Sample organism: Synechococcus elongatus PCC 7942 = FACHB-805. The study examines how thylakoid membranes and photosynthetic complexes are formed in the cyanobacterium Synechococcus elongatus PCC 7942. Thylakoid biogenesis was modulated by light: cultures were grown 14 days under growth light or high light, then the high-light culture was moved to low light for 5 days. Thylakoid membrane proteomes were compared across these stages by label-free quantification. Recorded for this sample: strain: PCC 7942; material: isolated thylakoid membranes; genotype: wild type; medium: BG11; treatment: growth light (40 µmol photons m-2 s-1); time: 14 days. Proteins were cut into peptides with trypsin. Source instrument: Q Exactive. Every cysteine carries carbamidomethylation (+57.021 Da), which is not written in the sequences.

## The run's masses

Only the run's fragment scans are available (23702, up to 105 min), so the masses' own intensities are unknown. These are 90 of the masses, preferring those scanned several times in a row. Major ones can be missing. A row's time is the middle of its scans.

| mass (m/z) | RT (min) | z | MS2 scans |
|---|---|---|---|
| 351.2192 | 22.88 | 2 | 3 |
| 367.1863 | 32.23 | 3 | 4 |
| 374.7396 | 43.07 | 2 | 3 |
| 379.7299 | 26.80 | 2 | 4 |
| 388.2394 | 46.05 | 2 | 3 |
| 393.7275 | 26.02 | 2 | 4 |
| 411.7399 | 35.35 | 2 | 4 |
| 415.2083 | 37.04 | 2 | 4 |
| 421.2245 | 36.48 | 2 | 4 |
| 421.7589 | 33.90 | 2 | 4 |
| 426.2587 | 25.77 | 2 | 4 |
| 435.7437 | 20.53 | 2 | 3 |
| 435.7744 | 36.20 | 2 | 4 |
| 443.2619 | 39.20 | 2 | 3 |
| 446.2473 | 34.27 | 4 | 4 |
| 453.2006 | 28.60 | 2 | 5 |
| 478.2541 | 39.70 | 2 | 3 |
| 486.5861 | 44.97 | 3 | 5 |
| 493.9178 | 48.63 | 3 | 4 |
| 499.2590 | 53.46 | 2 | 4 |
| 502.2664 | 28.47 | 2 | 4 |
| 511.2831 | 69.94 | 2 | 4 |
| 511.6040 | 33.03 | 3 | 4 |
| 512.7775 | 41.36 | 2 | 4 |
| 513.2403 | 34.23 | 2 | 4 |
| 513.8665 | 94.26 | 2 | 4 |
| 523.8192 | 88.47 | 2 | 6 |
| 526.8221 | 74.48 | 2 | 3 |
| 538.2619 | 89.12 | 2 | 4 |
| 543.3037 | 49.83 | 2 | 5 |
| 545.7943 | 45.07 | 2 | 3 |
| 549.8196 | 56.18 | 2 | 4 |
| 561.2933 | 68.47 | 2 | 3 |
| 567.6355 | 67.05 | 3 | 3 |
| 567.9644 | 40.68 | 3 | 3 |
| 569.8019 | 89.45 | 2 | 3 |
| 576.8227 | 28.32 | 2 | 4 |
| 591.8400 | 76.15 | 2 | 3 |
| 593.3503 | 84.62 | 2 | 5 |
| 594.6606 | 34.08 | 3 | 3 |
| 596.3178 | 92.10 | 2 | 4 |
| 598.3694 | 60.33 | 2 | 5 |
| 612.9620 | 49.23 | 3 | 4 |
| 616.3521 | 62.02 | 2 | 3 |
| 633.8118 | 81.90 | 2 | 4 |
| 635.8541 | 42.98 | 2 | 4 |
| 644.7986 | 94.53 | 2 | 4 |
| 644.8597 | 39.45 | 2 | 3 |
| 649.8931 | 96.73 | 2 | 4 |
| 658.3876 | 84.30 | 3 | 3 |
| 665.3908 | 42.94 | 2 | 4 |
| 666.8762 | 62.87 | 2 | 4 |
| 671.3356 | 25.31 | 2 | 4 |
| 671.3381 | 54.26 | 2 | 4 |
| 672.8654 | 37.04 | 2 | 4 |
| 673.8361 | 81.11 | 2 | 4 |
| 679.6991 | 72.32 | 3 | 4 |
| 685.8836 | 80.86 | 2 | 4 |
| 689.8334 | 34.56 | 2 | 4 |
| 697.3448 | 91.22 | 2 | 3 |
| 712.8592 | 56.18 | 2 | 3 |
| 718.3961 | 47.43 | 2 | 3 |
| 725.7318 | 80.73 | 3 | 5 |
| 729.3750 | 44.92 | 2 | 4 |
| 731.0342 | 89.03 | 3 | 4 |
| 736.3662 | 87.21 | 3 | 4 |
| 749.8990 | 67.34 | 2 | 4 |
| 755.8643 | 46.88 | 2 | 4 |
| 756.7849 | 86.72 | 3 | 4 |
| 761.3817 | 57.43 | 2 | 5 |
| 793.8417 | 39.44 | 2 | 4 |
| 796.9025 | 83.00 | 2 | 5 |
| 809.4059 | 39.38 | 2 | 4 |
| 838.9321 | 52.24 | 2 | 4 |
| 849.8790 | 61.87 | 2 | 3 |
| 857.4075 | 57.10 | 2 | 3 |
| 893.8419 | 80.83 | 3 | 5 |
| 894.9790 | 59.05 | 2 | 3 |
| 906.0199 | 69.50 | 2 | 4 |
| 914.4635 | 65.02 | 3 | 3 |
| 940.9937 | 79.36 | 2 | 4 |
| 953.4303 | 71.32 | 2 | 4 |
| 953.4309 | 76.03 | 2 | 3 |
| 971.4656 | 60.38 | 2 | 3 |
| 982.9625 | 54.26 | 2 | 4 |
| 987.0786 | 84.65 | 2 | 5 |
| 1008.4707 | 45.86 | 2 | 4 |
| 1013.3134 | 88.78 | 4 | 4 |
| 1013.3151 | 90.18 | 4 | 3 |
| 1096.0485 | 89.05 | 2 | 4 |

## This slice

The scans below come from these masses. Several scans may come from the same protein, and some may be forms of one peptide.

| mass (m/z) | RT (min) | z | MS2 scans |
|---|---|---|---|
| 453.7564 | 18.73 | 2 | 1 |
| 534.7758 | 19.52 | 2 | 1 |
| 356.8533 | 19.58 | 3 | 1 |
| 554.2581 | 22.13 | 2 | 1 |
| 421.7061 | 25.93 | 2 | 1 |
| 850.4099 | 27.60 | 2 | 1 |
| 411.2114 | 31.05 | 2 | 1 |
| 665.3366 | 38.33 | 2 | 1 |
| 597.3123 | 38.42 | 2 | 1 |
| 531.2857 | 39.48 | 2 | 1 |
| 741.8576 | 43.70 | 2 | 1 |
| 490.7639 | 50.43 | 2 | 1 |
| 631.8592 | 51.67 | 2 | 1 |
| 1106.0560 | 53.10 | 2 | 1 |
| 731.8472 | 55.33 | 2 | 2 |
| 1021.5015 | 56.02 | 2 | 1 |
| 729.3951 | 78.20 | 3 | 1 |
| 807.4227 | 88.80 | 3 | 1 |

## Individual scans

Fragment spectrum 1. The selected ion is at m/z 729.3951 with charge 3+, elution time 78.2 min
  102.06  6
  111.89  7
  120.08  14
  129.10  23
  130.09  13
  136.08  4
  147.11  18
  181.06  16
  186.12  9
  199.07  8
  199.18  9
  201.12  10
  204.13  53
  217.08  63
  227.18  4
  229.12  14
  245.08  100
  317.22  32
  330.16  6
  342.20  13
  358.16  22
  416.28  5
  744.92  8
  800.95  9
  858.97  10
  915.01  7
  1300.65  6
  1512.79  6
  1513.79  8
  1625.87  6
Assignments: 102.06 [Imm-E]; 120.08 [Imm-F]; 129.10 [y1-H2O]; 130.09 [y1-NH3]; 147.11 [y1]; 186.12 [y2-H2O]; 199.18 [int IL-CO]; 201.12 [int SL]; 204.13 [y2]; 217.08 [a2]; 227.18 [int IL]; 229.12 [int LD]; 245.08 [b2]; 317.22 [y3]; 330.16 [a3]; 342.20 [int ILD]; 358.16 [b3]; 416.28 [y4]; 800.95 [y14++]; 915.01 [y16++]
Matches:
1. DEILDILFNRPEDSLVLGK - 0.90
Protein: Cyclic nucleotide-binding domain (cNMP-BD) protein (Synpcc7942_0235, Q31RQ2)

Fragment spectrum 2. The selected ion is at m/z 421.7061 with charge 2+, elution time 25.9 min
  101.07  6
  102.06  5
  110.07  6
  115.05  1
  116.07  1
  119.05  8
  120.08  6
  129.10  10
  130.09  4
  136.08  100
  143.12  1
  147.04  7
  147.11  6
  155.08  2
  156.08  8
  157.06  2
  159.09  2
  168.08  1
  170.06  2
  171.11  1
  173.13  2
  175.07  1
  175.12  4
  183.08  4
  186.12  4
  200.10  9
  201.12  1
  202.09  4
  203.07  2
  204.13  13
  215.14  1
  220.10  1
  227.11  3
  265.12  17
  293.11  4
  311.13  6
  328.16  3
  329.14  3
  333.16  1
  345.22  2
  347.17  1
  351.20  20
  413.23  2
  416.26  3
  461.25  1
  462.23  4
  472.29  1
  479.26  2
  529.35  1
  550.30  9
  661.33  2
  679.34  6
Assignments: 101.07 [Imm-Q]; 102.06 [Imm-E]; 120.08 [Imm-F]; 129.10 [y1-H2O]; 130.09 [y1-NH3]; 136.08 [Imm-Y]; 147.11 [y1]; 186.12 [y2-H2O]; 200.10 [int AQ]; 204.13 [y2]; 265.12 [a2]; 293.11 [b2]; 311.13 [int EAQ-H2O]; 329.14 [int EAQ]; 333.16 [int QFG]; 347.17 [int AQF]; 351.20 [y3]; 461.25 [y4-H2O]; 462.23 [y4-NH3]; 479.26 [y4]; 550.30 [y5]; 661.33 [y6-H2O]; 679.34 [y6]
Matches:
1. YEAQFGK - 0.99
Protein: Branched-chain amino-acid ABC transport system periplasmic binding protein (SEA0029, Q935X0)

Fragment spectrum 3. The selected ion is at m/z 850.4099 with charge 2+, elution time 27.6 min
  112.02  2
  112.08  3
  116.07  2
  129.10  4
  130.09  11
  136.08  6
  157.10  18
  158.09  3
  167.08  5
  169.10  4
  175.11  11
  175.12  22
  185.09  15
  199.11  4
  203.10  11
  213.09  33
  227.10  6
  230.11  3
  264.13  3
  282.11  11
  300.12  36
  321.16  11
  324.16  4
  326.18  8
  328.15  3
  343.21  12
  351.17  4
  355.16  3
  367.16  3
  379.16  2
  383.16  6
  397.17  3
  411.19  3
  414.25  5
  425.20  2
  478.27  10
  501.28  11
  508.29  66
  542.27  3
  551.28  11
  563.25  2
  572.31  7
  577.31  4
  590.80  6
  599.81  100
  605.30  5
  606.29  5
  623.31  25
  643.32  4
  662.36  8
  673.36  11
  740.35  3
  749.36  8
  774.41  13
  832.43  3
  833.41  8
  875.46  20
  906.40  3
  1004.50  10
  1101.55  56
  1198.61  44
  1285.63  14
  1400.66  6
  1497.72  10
Assignments: 158.09 [y1-NH3]; 169.10 [int AP]; 175.11 [a2]; 175.12 [y1]; 185.09 [b2-H2O]; 199.11 [int TP]; 203.10 [b2]; 213.09 [int PD]; 227.10 [int PE]; 230.11 [int ASA]; 282.11 [int PDS-H2O]; 300.12 [int PDS]; 324.16 [int PPE]; 326.18 [y3-NH3]; 328.15 [int PET]; 343.21 [y3]; 397.17 [b4-H2O]; 411.19 [int SPPE]; 414.25 [y4]; 425.20 [int PPET]; 501.28 [y5]; 542.27 [y11-H2O++]; 551.28 [y11++]; 572.31 [y6]; 590.80 [y12-H2O++]; 599.81 [y12++]; 643.32 [y13++]; 673.36 [y7]; 740.35 [y15-H2O++]; 749.36 [y15++]; 774.41 [y8]; 875.46 [y9]; 1004.50 [y10]; 1101.55 [y11]; 1198.61 [y12]; 1285.63 [y13]; 1400.66 [y14]; 1497.72 [y15]
Matches:
1. TTPDSPPETTTASAPAR - 0.99
Protein: DUF3285 domain-containing protein (Synpcc7942_0403, Q31R84)

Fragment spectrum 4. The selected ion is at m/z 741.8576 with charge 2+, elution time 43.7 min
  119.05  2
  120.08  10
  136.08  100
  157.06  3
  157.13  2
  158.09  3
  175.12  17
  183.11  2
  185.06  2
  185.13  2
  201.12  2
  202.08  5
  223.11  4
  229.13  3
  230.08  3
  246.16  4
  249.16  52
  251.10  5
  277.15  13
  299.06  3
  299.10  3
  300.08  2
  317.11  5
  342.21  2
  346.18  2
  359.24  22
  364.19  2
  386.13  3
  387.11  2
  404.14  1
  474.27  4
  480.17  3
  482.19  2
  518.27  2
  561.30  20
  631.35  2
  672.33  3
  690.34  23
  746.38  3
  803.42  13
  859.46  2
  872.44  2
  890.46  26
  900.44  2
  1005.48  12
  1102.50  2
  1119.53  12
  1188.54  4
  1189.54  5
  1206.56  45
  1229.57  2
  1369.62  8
Assignments: 136.08 [Imm-Y]; 157.13 [int LA-CO]; 158.09 [y1-NH3]; 175.12 [y1]; 183.11 [int SL-H2O]; 185.13 [int LA]; 201.12 [int SL]; 202.08 [int SN]; 223.11 [int YS-CO]; 229.13 [y2-NH3]; 230.08 [int ND]; 246.16 [y2]; 249.16 [a2]; 251.10 [int YS]; 277.15 [b2]; 299.10 [int SND-H2O]; 317.11 [int SND]; 342.21 [y3-NH3]; 346.18 [b3-H2O]; 359.24 [y3]; 364.19 [b3]; 404.14 [int SNDS]; 474.27 [y4]; 480.17 [int YSND]; 561.30 [y5]; 672.33 [y6-H2O]; 690.34 [y6]; 803.42 [y7]; 872.44 [y8-H2O]; 890.46 [y8]; 1005.48 [y9]; 1102.50 [y10-NH3]; 1119.53 [y10]; 1188.54 [y11-H2O]; 1189.54 [y11-NH3]; 1206.56 [y11]; 1369.62 [y12]
Matches:
1. IYSNDSLESDLAR - 0.99
Protein: Cyclic nucleotide-binding domain (cNMP-BD) protein (Synpcc7942_0235, Q31RQ2)

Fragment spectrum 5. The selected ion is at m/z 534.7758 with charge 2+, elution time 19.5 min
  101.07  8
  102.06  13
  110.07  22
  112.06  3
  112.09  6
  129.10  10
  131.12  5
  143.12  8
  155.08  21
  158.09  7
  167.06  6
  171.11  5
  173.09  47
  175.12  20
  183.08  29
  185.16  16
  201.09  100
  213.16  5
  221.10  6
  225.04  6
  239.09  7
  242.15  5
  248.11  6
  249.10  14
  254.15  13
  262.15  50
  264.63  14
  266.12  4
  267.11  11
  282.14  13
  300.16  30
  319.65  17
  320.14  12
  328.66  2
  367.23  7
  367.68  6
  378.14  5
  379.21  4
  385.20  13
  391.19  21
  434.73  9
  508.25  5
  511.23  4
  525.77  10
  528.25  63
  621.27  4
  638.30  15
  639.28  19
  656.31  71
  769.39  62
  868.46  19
Assignments: 101.07 [Imm-Q]; 102.06 [a1]; 110.07 [Imm-H]; 112.09 [Imm-R-NH3]; 143.12 [int AV-CO]; 158.09 [y1-NH3]; 171.11 [int AV]; 173.09 [a2]; 175.12 [y1]; 183.08 [b2-H2O]; 185.16 [int VI-CO]; 201.09 [b2]; 213.16 [int VI]; 242.15 [int IQ]; 249.10 [int HE-H2O]; 262.15 [y2]; 264.63 [y4++]; 266.12 [int QH]; 267.11 [int HE]; 282.14 [b3-H2O]; 300.16 [b3]; 319.65 [y5-H2O++]; 320.14 [y5-NH3++]; 328.66 [y5++]; 379.21 [int IQH]; 385.20 [y6++]; 391.19 [y3]; 434.73 [y7++]; 508.25 [int IQHE]; 511.23 [y4-NH3]; 525.77 [precursor-H2O++]; 528.25 [y4]; 638.30 [y5-H2O]; 639.28 [y5-NH3]; 656.31 [y5]; 769.39 [y6]; 868.46 [y7]
Matches:
1. EAVIQHESR - 0.99
Protein: Cyclic nucleotide-binding domain (cNMP-BD) protein (Synpcc7942_0235, Q31RQ2)

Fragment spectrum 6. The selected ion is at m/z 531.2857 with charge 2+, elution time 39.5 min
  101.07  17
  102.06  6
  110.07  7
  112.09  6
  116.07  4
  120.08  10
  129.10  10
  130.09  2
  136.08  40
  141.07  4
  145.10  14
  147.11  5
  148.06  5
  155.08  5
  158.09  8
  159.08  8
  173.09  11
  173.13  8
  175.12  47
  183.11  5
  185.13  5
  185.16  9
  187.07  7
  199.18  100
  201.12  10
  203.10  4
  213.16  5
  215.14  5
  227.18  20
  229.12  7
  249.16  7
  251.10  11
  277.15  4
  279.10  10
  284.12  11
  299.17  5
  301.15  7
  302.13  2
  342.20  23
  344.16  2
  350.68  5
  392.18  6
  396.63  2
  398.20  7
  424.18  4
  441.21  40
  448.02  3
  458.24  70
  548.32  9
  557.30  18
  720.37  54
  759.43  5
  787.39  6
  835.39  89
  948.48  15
Assignments: 102.06 [Imm-E]; 112.09 [Imm-R-NH3]; 136.08 [Imm-Y]; 155.08 [int PG]; 158.09 [y1-NH3]; 159.08 [int GE-CO]; 175.12 [y1]; 187.07 [int GE]; 199.18 [a2]; 201.12 [int ID-CO]; 227.18 [b2]; 229.12 [int ID]; 251.10 [int DY-CO]; 279.10 [int DY]; 284.12 [int PGE]; 342.20 [b3]; 344.16 [y3-NH3]; 392.18 [int IDY]; 441.21 [y4-NH3]; 458.24 [y4]; 557.30 [y5]; 720.37 [y6]; 835.39 [y7]; 948.48 [y8]
Matches:
1. IIDYVPGER - 0.99
Protein: 3-hydroxyacyl-[acyl-carrier-protein] dehydratase FabZ (fabZ, Q31PQ9)

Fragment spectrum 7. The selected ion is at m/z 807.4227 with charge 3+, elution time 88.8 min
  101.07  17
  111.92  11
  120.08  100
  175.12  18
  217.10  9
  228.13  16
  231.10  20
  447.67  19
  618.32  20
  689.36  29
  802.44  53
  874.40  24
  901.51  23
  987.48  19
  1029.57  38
Assignments: 101.07 [a1]; 120.08 [Imm-F]; 175.12 [y1]; 228.13 [int VQ]; 618.32 [y5]; 689.36 [y6]; 802.44 [y7]; 874.40 [b8]; 901.51 [y8]; 987.48 [b9]; 1029.57 [y9]
Matches:
1. QPSQFSAQIFSAVQVIAESLNR - 0.90
Protein: Branched-chain amino-acid ABC transport system periplasmic binding protein (SEA0029, Q935X0)

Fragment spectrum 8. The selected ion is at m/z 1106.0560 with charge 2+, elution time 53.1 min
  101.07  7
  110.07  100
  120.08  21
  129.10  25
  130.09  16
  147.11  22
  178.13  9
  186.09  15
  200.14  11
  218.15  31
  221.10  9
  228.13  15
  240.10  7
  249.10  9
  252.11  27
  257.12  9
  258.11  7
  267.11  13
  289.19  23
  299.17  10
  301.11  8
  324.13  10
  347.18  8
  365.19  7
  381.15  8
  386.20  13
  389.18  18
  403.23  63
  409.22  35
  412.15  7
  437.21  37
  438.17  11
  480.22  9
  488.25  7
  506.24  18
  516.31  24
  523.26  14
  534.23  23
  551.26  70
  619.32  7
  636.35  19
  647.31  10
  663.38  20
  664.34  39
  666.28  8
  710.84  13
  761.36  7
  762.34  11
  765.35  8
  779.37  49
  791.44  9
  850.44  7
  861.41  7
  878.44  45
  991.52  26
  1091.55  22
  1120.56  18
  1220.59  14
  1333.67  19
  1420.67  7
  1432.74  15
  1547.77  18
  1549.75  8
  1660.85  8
Assignments: 101.07 [Imm-Q]; 110.07 [Imm-H]; 120.08 [Imm-F]; 129.10 [y1-H2O]; 130.09 [y1-NH3]; 147.11 [y1]; 186.09 [int NA]; 200.14 [y2-H2O]; 218.15 [y2]; 228.13 [int NI]; 240.10 [int EQ-H2O]; 249.10 [int EH-H2O]; 252.11 [int HN]; 257.12 [int NAA]; 258.11 [int EQ]; 267.11 [int EH]; 289.19 [y3]; 299.17 [int INA]; 301.11 [int EGN]; 324.13 [int GEH]; 365.19 [int HNI]; 381.15 [int EHN]; 386.20 [y4-NH3]; 403.23 [y4]; 409.22 [a4]; 437.21 [b4]; 438.17 [int GEHN]; 480.22 [int HNID]; 516.31 [y5]; 523.26 [a5]; 534.23 [b5-NH3]; 551.26 [b5]; 636.35 [a6]; 647.31 [b6-NH3]; 663.38 [y6]; 664.34 [b6]; 710.84 [b13++]; 761.36 [b7-H2O]; 762.34 [b7-NH3]; 779.37 [b7]; 791.44 [y7]; 850.44 [a8]; 861.41 [b8-NH3]; 878.44 [b8]; 991.52 [b9]; 1091.55 [y10]; 1120.56 [b10]; 1220.59 [y11]; 1333.67 [y12]; 1420.67 [b13]; 1432.74 [y13]; 1547.77 [y14]; 1660.85 [y15]
Matches:
1. LGEHNIDVLEGNEQFINAAK - 0.99
Protein: Trypsin (P00761, Sus scrofa), a common contaminant

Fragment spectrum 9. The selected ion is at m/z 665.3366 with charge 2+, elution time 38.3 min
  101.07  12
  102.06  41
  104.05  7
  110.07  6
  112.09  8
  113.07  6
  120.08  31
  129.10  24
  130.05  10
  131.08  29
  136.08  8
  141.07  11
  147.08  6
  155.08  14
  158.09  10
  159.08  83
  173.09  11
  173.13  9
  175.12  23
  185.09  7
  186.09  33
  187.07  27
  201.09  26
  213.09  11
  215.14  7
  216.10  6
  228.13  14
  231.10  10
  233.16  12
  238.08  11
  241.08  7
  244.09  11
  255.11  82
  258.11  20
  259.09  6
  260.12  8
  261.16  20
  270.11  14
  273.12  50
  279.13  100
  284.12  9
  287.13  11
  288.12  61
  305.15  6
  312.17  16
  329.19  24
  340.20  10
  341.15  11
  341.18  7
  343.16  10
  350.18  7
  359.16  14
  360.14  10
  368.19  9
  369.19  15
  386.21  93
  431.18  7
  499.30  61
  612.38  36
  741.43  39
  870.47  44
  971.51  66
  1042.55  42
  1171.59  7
Assignments: 102.06 [Imm-E]; 112.09 [Imm-R-NH3]; 131.08 [a2]; 141.07 [b2-H2O]; 155.08 [int GP]; 158.09 [y1-NH3]; 159.08 [b2]; 173.09 [int AT]; 175.12 [y1]; 187.07 [int GE]; 201.09 [int EA]; 213.09 [int TE-H2O]; 231.10 [int TE]; 241.08 [int EE-H2O]; 258.11 [int GEA]; 259.09 [int EE]; 260.12 [a3]; 270.11 [b3-H2O]; 288.12 [b3]; 312.17 [y3-NH3]; 329.19 [y3]; 341.15 [b4-H2O]; 359.16 [b4]; 360.14 [int TEE]; 369.19 [y4-NH3]; 386.21 [y4]; 431.18 [int EATE]; 499.30 [y5]; 612.38 [y6]; 741.43 [y7]; 870.47 [y8]; 971.51 [y9]; 1042.55 [y10]; 1171.59 [y11]
Matches:
1. TGEATEEILGPGR - 0.99
Protein: Cyclic nucleotide-binding domain (cNMP-BD) protein (Synpcc7942_0235, Q31RQ2)

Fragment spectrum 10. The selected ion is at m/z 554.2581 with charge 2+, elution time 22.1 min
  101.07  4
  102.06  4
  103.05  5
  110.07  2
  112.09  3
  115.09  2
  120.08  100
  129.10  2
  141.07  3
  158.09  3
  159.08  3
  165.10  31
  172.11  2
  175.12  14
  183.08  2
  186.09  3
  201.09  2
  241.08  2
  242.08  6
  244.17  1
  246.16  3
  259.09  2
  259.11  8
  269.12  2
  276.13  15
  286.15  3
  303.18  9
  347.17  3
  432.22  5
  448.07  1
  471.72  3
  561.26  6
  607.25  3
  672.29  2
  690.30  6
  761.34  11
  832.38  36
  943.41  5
Assignments: 101.07 [Imm-Q]; 102.06 [Imm-E]; 112.09 [Imm-R-NH3]; 120.08 [Imm-F]; 158.09 [y1-NH3]; 175.12 [y1]; 183.08 [int AE-H2O]; 201.09 [int AE]; 241.08 [int EE-H2O]; 259.09 [int EE]; 259.11 [b2-NH3]; 276.13 [b2]; 286.15 [y2-NH3]; 303.18 [y2]; 347.17 [b3]; 432.22 [y3]; 471.72 [y8-H2O++]; 561.26 [y4]; 672.29 [y5-H2O]; 690.30 [y5]; 761.34 [y6]; 832.38 [y7]; 943.41 [y8-NH3]
Matches:
1. FQAAEEEQR - 0.99
Protein: Allophycocyanin alpha chain-like (Synpcc7942_0802, Q31Q35)

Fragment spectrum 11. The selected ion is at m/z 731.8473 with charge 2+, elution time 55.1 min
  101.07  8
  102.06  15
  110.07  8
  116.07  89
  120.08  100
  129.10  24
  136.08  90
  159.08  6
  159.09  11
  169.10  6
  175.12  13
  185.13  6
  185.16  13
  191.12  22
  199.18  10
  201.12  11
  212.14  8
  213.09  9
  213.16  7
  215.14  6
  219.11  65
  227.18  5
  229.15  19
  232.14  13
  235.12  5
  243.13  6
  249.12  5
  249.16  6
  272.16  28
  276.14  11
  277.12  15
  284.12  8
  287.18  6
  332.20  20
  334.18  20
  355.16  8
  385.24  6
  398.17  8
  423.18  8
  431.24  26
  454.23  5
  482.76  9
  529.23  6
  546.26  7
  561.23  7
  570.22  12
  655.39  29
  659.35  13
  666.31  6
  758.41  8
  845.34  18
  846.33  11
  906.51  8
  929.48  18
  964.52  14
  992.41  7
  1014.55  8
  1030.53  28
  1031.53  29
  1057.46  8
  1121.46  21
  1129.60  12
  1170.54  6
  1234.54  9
Assignments: 101.07 [Imm-Q]; 102.06 [Imm-E]; 116.07 [y1]; 120.08 [Imm-F]; 212.14 [b2-CH4SO]; 229.15 [y2]; 276.14 [b2]; 398.17 [int PDGQ]; 423.18 [b8++]; 561.23 [b10++]; 570.22 [int PDGQGD]; 845.34 [b8]; 992.41 [b9]; 1057.46 [b10-CH4SO]; 1121.46 [b10]; 1170.54 [b11-CH4SO]; 1234.54 [b11]
Matches:
1. M(+15.99)KPDGQGDFELLP - 0.75
Protein: Branched-chain amino-acid ABC transport system periplasmic binding protein (SEA0029, Q935X0), if the peptide is right

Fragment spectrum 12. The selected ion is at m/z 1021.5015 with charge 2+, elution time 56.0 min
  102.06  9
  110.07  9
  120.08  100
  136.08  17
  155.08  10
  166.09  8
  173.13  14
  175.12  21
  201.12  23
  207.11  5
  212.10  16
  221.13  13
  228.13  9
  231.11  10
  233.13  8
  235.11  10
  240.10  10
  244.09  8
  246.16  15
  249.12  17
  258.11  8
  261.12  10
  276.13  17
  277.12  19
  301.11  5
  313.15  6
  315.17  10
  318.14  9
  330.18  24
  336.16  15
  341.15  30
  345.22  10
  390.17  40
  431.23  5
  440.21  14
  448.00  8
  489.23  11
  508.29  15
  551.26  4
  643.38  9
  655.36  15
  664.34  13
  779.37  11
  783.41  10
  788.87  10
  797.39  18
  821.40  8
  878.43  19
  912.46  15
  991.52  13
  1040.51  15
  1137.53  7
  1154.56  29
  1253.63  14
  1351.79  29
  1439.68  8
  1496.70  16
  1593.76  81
Assignments: 102.06 [Imm-E]; 120.08 [Imm-F]; 136.08 [Imm-Y]; 155.08 [int PG]; 173.13 [a2]; 175.12 [y1]; 201.12 [b2]; 207.11 [int SF-CO]; 212.10 [int PGG]; 221.13 [int FT-CO]; 231.11 [int FT-H2O]; 235.11 [int SF]; 240.10 [int QE-H2O]; 244.09 [int GGE]; 246.16 [y2]; 249.12 [int FT]; 258.11 [int QE]; 276.13 [int QF]; 313.15 [int TPGG]; 318.14 [int SFT-H2O]; 330.18 [b3-H2O]; 336.16 [int SFT]; 341.15 [int PGGE]; 345.22 [y3]; 431.23 [b4-H2O]; 440.21 [int PGGEV]; 508.29 [y4]; 655.36 [y5]; 783.41 [y6]; 788.87 [y14-NH3++]; 797.39 [y14++]; 912.46 [y7]; 1040.51 [y8]; 1137.53 [y9-NH3]; 1154.56 [y9]; 1253.63 [y10]; 1439.68 [y12]; 1496.70 [y13]; 1593.76 [y14]
Matches:
1. LSFTPGGEVNQEQFYVAR - 0.99
Protein: Branched-chain amino-acid ABC transport system periplasmic binding protein (SEA0029, Q935X0)

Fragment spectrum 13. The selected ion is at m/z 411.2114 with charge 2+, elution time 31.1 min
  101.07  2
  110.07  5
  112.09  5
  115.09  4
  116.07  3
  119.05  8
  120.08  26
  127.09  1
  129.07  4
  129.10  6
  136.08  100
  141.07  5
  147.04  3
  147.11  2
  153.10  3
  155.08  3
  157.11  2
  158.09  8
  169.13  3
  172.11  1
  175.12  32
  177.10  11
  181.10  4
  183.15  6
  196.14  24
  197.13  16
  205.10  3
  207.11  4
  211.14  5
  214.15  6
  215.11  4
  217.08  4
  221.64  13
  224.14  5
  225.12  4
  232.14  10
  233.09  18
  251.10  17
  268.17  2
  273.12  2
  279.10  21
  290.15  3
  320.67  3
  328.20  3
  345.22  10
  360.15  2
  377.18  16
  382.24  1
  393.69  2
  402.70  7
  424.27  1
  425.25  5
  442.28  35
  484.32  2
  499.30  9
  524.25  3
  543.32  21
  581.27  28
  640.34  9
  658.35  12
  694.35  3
Assignments: 112.09 [Imm-R-NH3]; 136.08 [Imm-Y]; 157.11 [y1-H2O]; 158.09 [y1-NH3]; 175.12 [y1]; 183.15 [int PL-CO]; 211.14 [int PL]; 215.11 [y2-NH3]; 217.08 [int DT]; 221.64 [y4++]; 232.14 [y2]; 251.10 [a2]; 268.17 [int PLG]; 279.10 [b2]; 320.67 [y6-H2O++]; 328.20 [y3-NH3]; 345.22 [y3]; 424.27 [y4-H2O]; 425.25 [y4-NH3]; 442.28 [y4]; 543.32 [y5]; 640.34 [y6-H2O]; 658.35 [y6]
Matches:
1. YDTPLGR - 0.99
Protein: Branched-chain amino-acid ABC transport system periplasmic binding protein (SEA0029, Q935X0)

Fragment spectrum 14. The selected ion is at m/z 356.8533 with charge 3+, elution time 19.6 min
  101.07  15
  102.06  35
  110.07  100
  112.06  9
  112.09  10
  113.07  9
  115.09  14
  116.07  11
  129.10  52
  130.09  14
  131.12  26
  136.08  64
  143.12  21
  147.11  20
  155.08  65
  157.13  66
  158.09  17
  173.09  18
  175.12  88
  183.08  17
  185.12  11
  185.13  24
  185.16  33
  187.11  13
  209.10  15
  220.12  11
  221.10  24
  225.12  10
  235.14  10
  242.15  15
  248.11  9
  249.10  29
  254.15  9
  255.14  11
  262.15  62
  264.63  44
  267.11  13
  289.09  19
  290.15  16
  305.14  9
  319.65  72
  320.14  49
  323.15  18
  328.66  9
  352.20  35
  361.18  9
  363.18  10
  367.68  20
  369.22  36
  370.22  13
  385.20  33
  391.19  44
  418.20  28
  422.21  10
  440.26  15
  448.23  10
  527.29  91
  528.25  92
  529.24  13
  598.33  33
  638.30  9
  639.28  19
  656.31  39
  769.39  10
The same neutral mass as scan 5, in a different charge state and at about the same time. Shared peaks include scan 5's y2, y3, y4, y4++, y5, y5++, y6 and y6++.
Assignments: 101.07 [Imm-Q]; 102.06 [a1]; 110.07 [Imm-H]; 112.09 [Imm-R-NH3]; 158.09 [y1-NH3]; 173.09 [a2]; 175.12 [y1]; 183.08 [b2-H2O]; 242.15 [int IQ]; 249.10 [int HE-H2O]; 262.15 [y2]; 264.63 [y4++]; 267.11 [int HE]; 319.65 [y5-H2O++]; 320.14 [y5-NH3++]; 328.66 [y5++]; 385.20 [y6++]; 391.19 [y3]; 528.25 [y4]; 638.30 [y5-H2O]; 639.28 [y5-NH3]; 656.31 [y5]; 769.39 [y6]
Matches:
1. EAVIQHESR - 0.99
Protein: Cyclic nucleotide-binding domain (cNMP-BD) protein (Synpcc7942_0235, Q31RQ2)

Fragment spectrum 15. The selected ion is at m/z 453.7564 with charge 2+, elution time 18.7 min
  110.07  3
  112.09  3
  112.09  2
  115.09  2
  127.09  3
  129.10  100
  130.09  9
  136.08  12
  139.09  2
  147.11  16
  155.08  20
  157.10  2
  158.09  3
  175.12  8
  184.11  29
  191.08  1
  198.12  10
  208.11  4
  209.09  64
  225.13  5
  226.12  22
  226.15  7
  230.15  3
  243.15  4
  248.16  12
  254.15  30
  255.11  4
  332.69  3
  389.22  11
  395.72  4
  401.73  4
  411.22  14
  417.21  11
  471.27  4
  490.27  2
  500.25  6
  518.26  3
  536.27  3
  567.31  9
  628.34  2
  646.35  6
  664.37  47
Assignments: 129.10 [y1-H2O]; 130.09 [y1-NH3]; 136.08 [Imm-Y]; 147.11 [y1]; 225.13 [b2-H2O]; 226.12 [b2-NH3]; 230.15 [y2-H2O]; 243.15 [b2]; 248.16 [y2]; 254.15 [int PGV]; 332.69 [y6++]; 411.22 [y3]; 417.21 [int PGVY]; 518.26 [int PGVYT]; 567.31 [y5]; 646.35 [y6-H2O]; 664.37 [y6]
Matches:
1. NKPGVYTK - 0.85
Protein: Trypsin (P00761, Sus scrofa), a common contaminant

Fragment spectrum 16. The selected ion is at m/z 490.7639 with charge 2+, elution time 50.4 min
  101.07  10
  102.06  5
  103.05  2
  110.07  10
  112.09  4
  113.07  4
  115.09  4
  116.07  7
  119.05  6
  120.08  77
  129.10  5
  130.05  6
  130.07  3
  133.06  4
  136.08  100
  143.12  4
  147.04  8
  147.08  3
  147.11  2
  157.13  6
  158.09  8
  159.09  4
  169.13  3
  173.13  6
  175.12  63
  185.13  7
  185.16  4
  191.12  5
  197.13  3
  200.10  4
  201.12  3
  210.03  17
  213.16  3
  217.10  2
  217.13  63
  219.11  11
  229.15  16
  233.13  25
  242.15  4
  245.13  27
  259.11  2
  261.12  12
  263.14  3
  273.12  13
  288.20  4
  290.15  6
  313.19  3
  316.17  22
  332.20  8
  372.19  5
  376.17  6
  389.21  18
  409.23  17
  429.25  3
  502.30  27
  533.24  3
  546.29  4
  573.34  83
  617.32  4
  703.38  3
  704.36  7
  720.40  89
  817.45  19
Assignments: 112.09 [Imm-R-NH3]; 120.08 [Imm-F]; 136.08 [Imm-Y]; 157.13 [int AL-CO]; 158.09 [y1-NH3]; 175.12 [y1]; 185.13 [int AL]; 185.16 [int LV-CO]; 191.12 [int FA-CO]; 213.16 [int LV]; 217.13 [int PF-CO]; 219.11 [int FA]; 233.13 [a2]; 245.13 [int PF]; 261.12 [b2]; 273.12 [y2-NH3]; 290.15 [y2]; 316.17 [int PFA]; 332.20 [int FAL]; 372.19 [y3-NH3]; 389.21 [y3]; 409.23 [y7++]; 429.25 [int PFAL]; 502.30 [y4]; 573.34 [y5]; 703.38 [y6-NH3]; 720.40 [y6]; 817.45 [y7]
Matches:
1. YPFALVDR - 0.99
Protein: 3-hydroxyacyl-[acyl-carrier-protein] dehydratase FabZ (fabZ, Q31PQ9)

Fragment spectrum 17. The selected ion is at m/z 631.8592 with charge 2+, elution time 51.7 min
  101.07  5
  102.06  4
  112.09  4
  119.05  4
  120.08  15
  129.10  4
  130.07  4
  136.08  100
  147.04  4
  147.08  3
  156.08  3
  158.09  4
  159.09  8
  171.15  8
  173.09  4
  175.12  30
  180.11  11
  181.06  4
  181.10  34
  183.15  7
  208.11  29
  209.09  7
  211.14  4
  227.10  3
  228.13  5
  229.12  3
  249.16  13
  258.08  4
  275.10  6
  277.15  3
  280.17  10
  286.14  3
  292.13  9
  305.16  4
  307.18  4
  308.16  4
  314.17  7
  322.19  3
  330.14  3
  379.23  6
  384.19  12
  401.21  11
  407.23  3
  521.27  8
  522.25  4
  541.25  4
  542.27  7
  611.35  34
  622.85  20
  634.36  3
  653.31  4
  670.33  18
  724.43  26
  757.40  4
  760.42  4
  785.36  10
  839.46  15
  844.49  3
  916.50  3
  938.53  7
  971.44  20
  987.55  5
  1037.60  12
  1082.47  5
Assignments: 101.07 [a1]; 102.06 [Imm-E]; 112.09 [Imm-R-NH3]; 158.09 [y1-NH3]; 175.12 [y1]; 208.11 [b2-H2O]; 209.09 [b2-NH3]; 307.18 [b3-H2O]; 308.16 [b3-NH3]; 314.17 [int VVD]; 384.19 [y3-NH3]; 401.21 [y3]; 407.23 [b4-NH3]; 521.27 [b5-H2O]; 522.25 [b5-NH3]; 611.35 [y5]; 622.85 [precursor-H2O++]; 634.36 [b6-H2O]; 724.43 [y6]; 839.46 [y7]; 844.49 [b8-H2O]; 938.53 [y8]; 1037.60 [y9]
Matches:
1. QPVVDLPLPER - 0.99
Protein: Branched-chain amino-acid ABC transport system periplasmic binding protein (SEA0029, Q935X0)
Probably co-isolated: YQWDQGYFR [z=2] - 292.13 [b2]; 322.19 [y2]; 542.27 [y4]; 670.33 [y5]; 785.36 [y6]; 971.44 [y7]

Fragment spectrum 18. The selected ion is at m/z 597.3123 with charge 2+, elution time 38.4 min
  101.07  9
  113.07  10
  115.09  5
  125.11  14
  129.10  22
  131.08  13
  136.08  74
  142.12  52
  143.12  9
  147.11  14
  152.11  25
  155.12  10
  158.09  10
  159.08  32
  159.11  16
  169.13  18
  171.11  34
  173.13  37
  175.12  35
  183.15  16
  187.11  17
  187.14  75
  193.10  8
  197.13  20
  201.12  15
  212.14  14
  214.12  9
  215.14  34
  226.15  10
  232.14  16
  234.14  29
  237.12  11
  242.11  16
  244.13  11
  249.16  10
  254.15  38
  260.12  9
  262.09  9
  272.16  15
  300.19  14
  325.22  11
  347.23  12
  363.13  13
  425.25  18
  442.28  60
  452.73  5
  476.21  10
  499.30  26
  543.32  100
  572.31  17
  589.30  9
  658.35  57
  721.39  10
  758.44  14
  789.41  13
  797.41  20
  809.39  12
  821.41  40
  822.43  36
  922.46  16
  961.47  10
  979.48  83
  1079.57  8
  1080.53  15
Against scan 13, the neutral mass is about 372.20 Da heavier. Recurring here: scan 13's y1, y2, y4, y5 and y6.
Assignments: 131.08 [int TG-CO]; 136.08 [Imm-Y]; 143.12 [int LG-CO]; 158.09 [y1-NH3]; 159.08 [int TG]; 171.11 [int LG]; 175.12 [y1]; 187.14 [a2]; 197.13 [b2-H2O]; 215.14 [b2]; 232.14 [y2]; 242.11 [int TGT-H2O]; 254.15 [b3-H2O]; 260.12 [int TGT]; 272.16 [b3]; 425.25 [y4-NH3]; 442.28 [y4]; 452.73 [y8-H2O++]; 543.32 [y5]; 658.35 [y6]; 821.41 [y7]; 922.46 [y8]; 961.47 [y9-H2O]; 979.48 [y9]; 1080.53 [y10]
Matches:
1. LTGTYDTPLGR - 0.99
Protein: Branched-chain amino-acid ABC transport system periplasmic binding protein (SEA0029, Q935X0)

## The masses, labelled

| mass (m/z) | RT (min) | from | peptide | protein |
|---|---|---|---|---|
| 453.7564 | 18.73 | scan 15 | NKPGVYTK | Trypsin (P00761) of Sus scrofa, a contaminant |
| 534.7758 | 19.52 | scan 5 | EAVIQHESR | Cyclic nucleotide-binding domain (cNMP-BD) protein (Q31RQ2) |
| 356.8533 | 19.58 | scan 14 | EAVIQHESR | Cyclic nucleotide-binding domain (cNMP-BD) protein (Q31RQ2) |
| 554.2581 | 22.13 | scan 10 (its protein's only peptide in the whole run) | FQAAEEEQR | Allophycocyanin alpha chain-like (Q31Q35) (rests on one peptide) |
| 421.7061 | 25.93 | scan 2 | YEAQFGK | Branched-chain amino-acid ABC transport system periplasmic binding protein (Q935X0) |
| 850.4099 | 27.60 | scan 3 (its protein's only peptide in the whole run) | TTPDSPPETTTASAPAR | DUF3285 domain-containing protein (Q31R84) (rests on one peptide) |
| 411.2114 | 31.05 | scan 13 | YDTPLGR | Branched-chain amino-acid ABC transport system periplasmic binding protein (Q935X0) |
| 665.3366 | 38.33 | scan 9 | TGEATEEILGPGR | Cyclic nucleotide-binding domain (cNMP-BD) protein (Q31RQ2) |
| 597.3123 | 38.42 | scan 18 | LTGTYDTPLGR | Branched-chain amino-acid ABC transport system periplasmic binding protein (Q935X0) |
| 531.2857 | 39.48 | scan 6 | IIDYVPGER | fabZ |
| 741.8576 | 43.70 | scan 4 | IYSNDSLESDLAR | Cyclic nucleotide-binding domain (cNMP-BD) protein (Q31RQ2) |
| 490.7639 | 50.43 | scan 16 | YPFALVDR | fabZ |
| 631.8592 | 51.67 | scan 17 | QPVVDLPLPER | Branched-chain amino-acid ABC transport system periplasmic binding protein (Q935X0) |
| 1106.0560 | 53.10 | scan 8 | LGEHNIDVLEGNEQFINAAK | Trypsin (P00761) of Sus scrofa, a contaminant |
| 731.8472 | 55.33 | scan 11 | M(+15.99)KPDGQGDFELLP (uncertain) | Branched-chain amino-acid ABC transport system periplasmic binding protein (Q935X0), if the peptide is right |
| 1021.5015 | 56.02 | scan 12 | LSFTPGGEVNQEQFYVAR | Branched-chain amino-acid ABC transport system periplasmic binding protein (Q935X0) |
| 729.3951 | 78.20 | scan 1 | DEILDILFNRPEDSLVLGK | Cyclic nucleotide-binding domain (cNMP-BD) protein (Q31RQ2) |
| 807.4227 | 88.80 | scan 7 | QPSQFSAQIFSAVQVIAESLNR | Branched-chain amino-acid ABC transport system periplasmic binding protein (Q935X0) |

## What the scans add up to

- Scans 1, 4, 5, 9 and 14: 4 peptides of Cyclic nucleotide-binding domain (cNMP-BD) protein (Synpcc7942_0235, Q31RQ2). These scans cover residues 39-51, 82-100, 109-121 and 132-140 of its 171 residues.
- Scans 2, 7, 12, 13, 17 and 18: 6 peptides of Branched-chain amino-acid ABC transport system periplasmic binding protein (SEA0029, Q935X0). These scans cover residues 304-332, 337-347 and 356-384 of its 399 residues. Scan 11 may belong here too.
- Scans 6 and 16: 2 peptides of 3-hydroxyacyl-[acyl-carrier-protein] dehydratase FabZ (fabZ, Q31PQ9). These scans cover residues 28-44 of its 155 residues.
- Scans 8 and 15: 2 peptides of Trypsin (P00761, Sus scrofa), a common contaminant. These scans cover residues 58-77 and 209-216 of its 231 residues.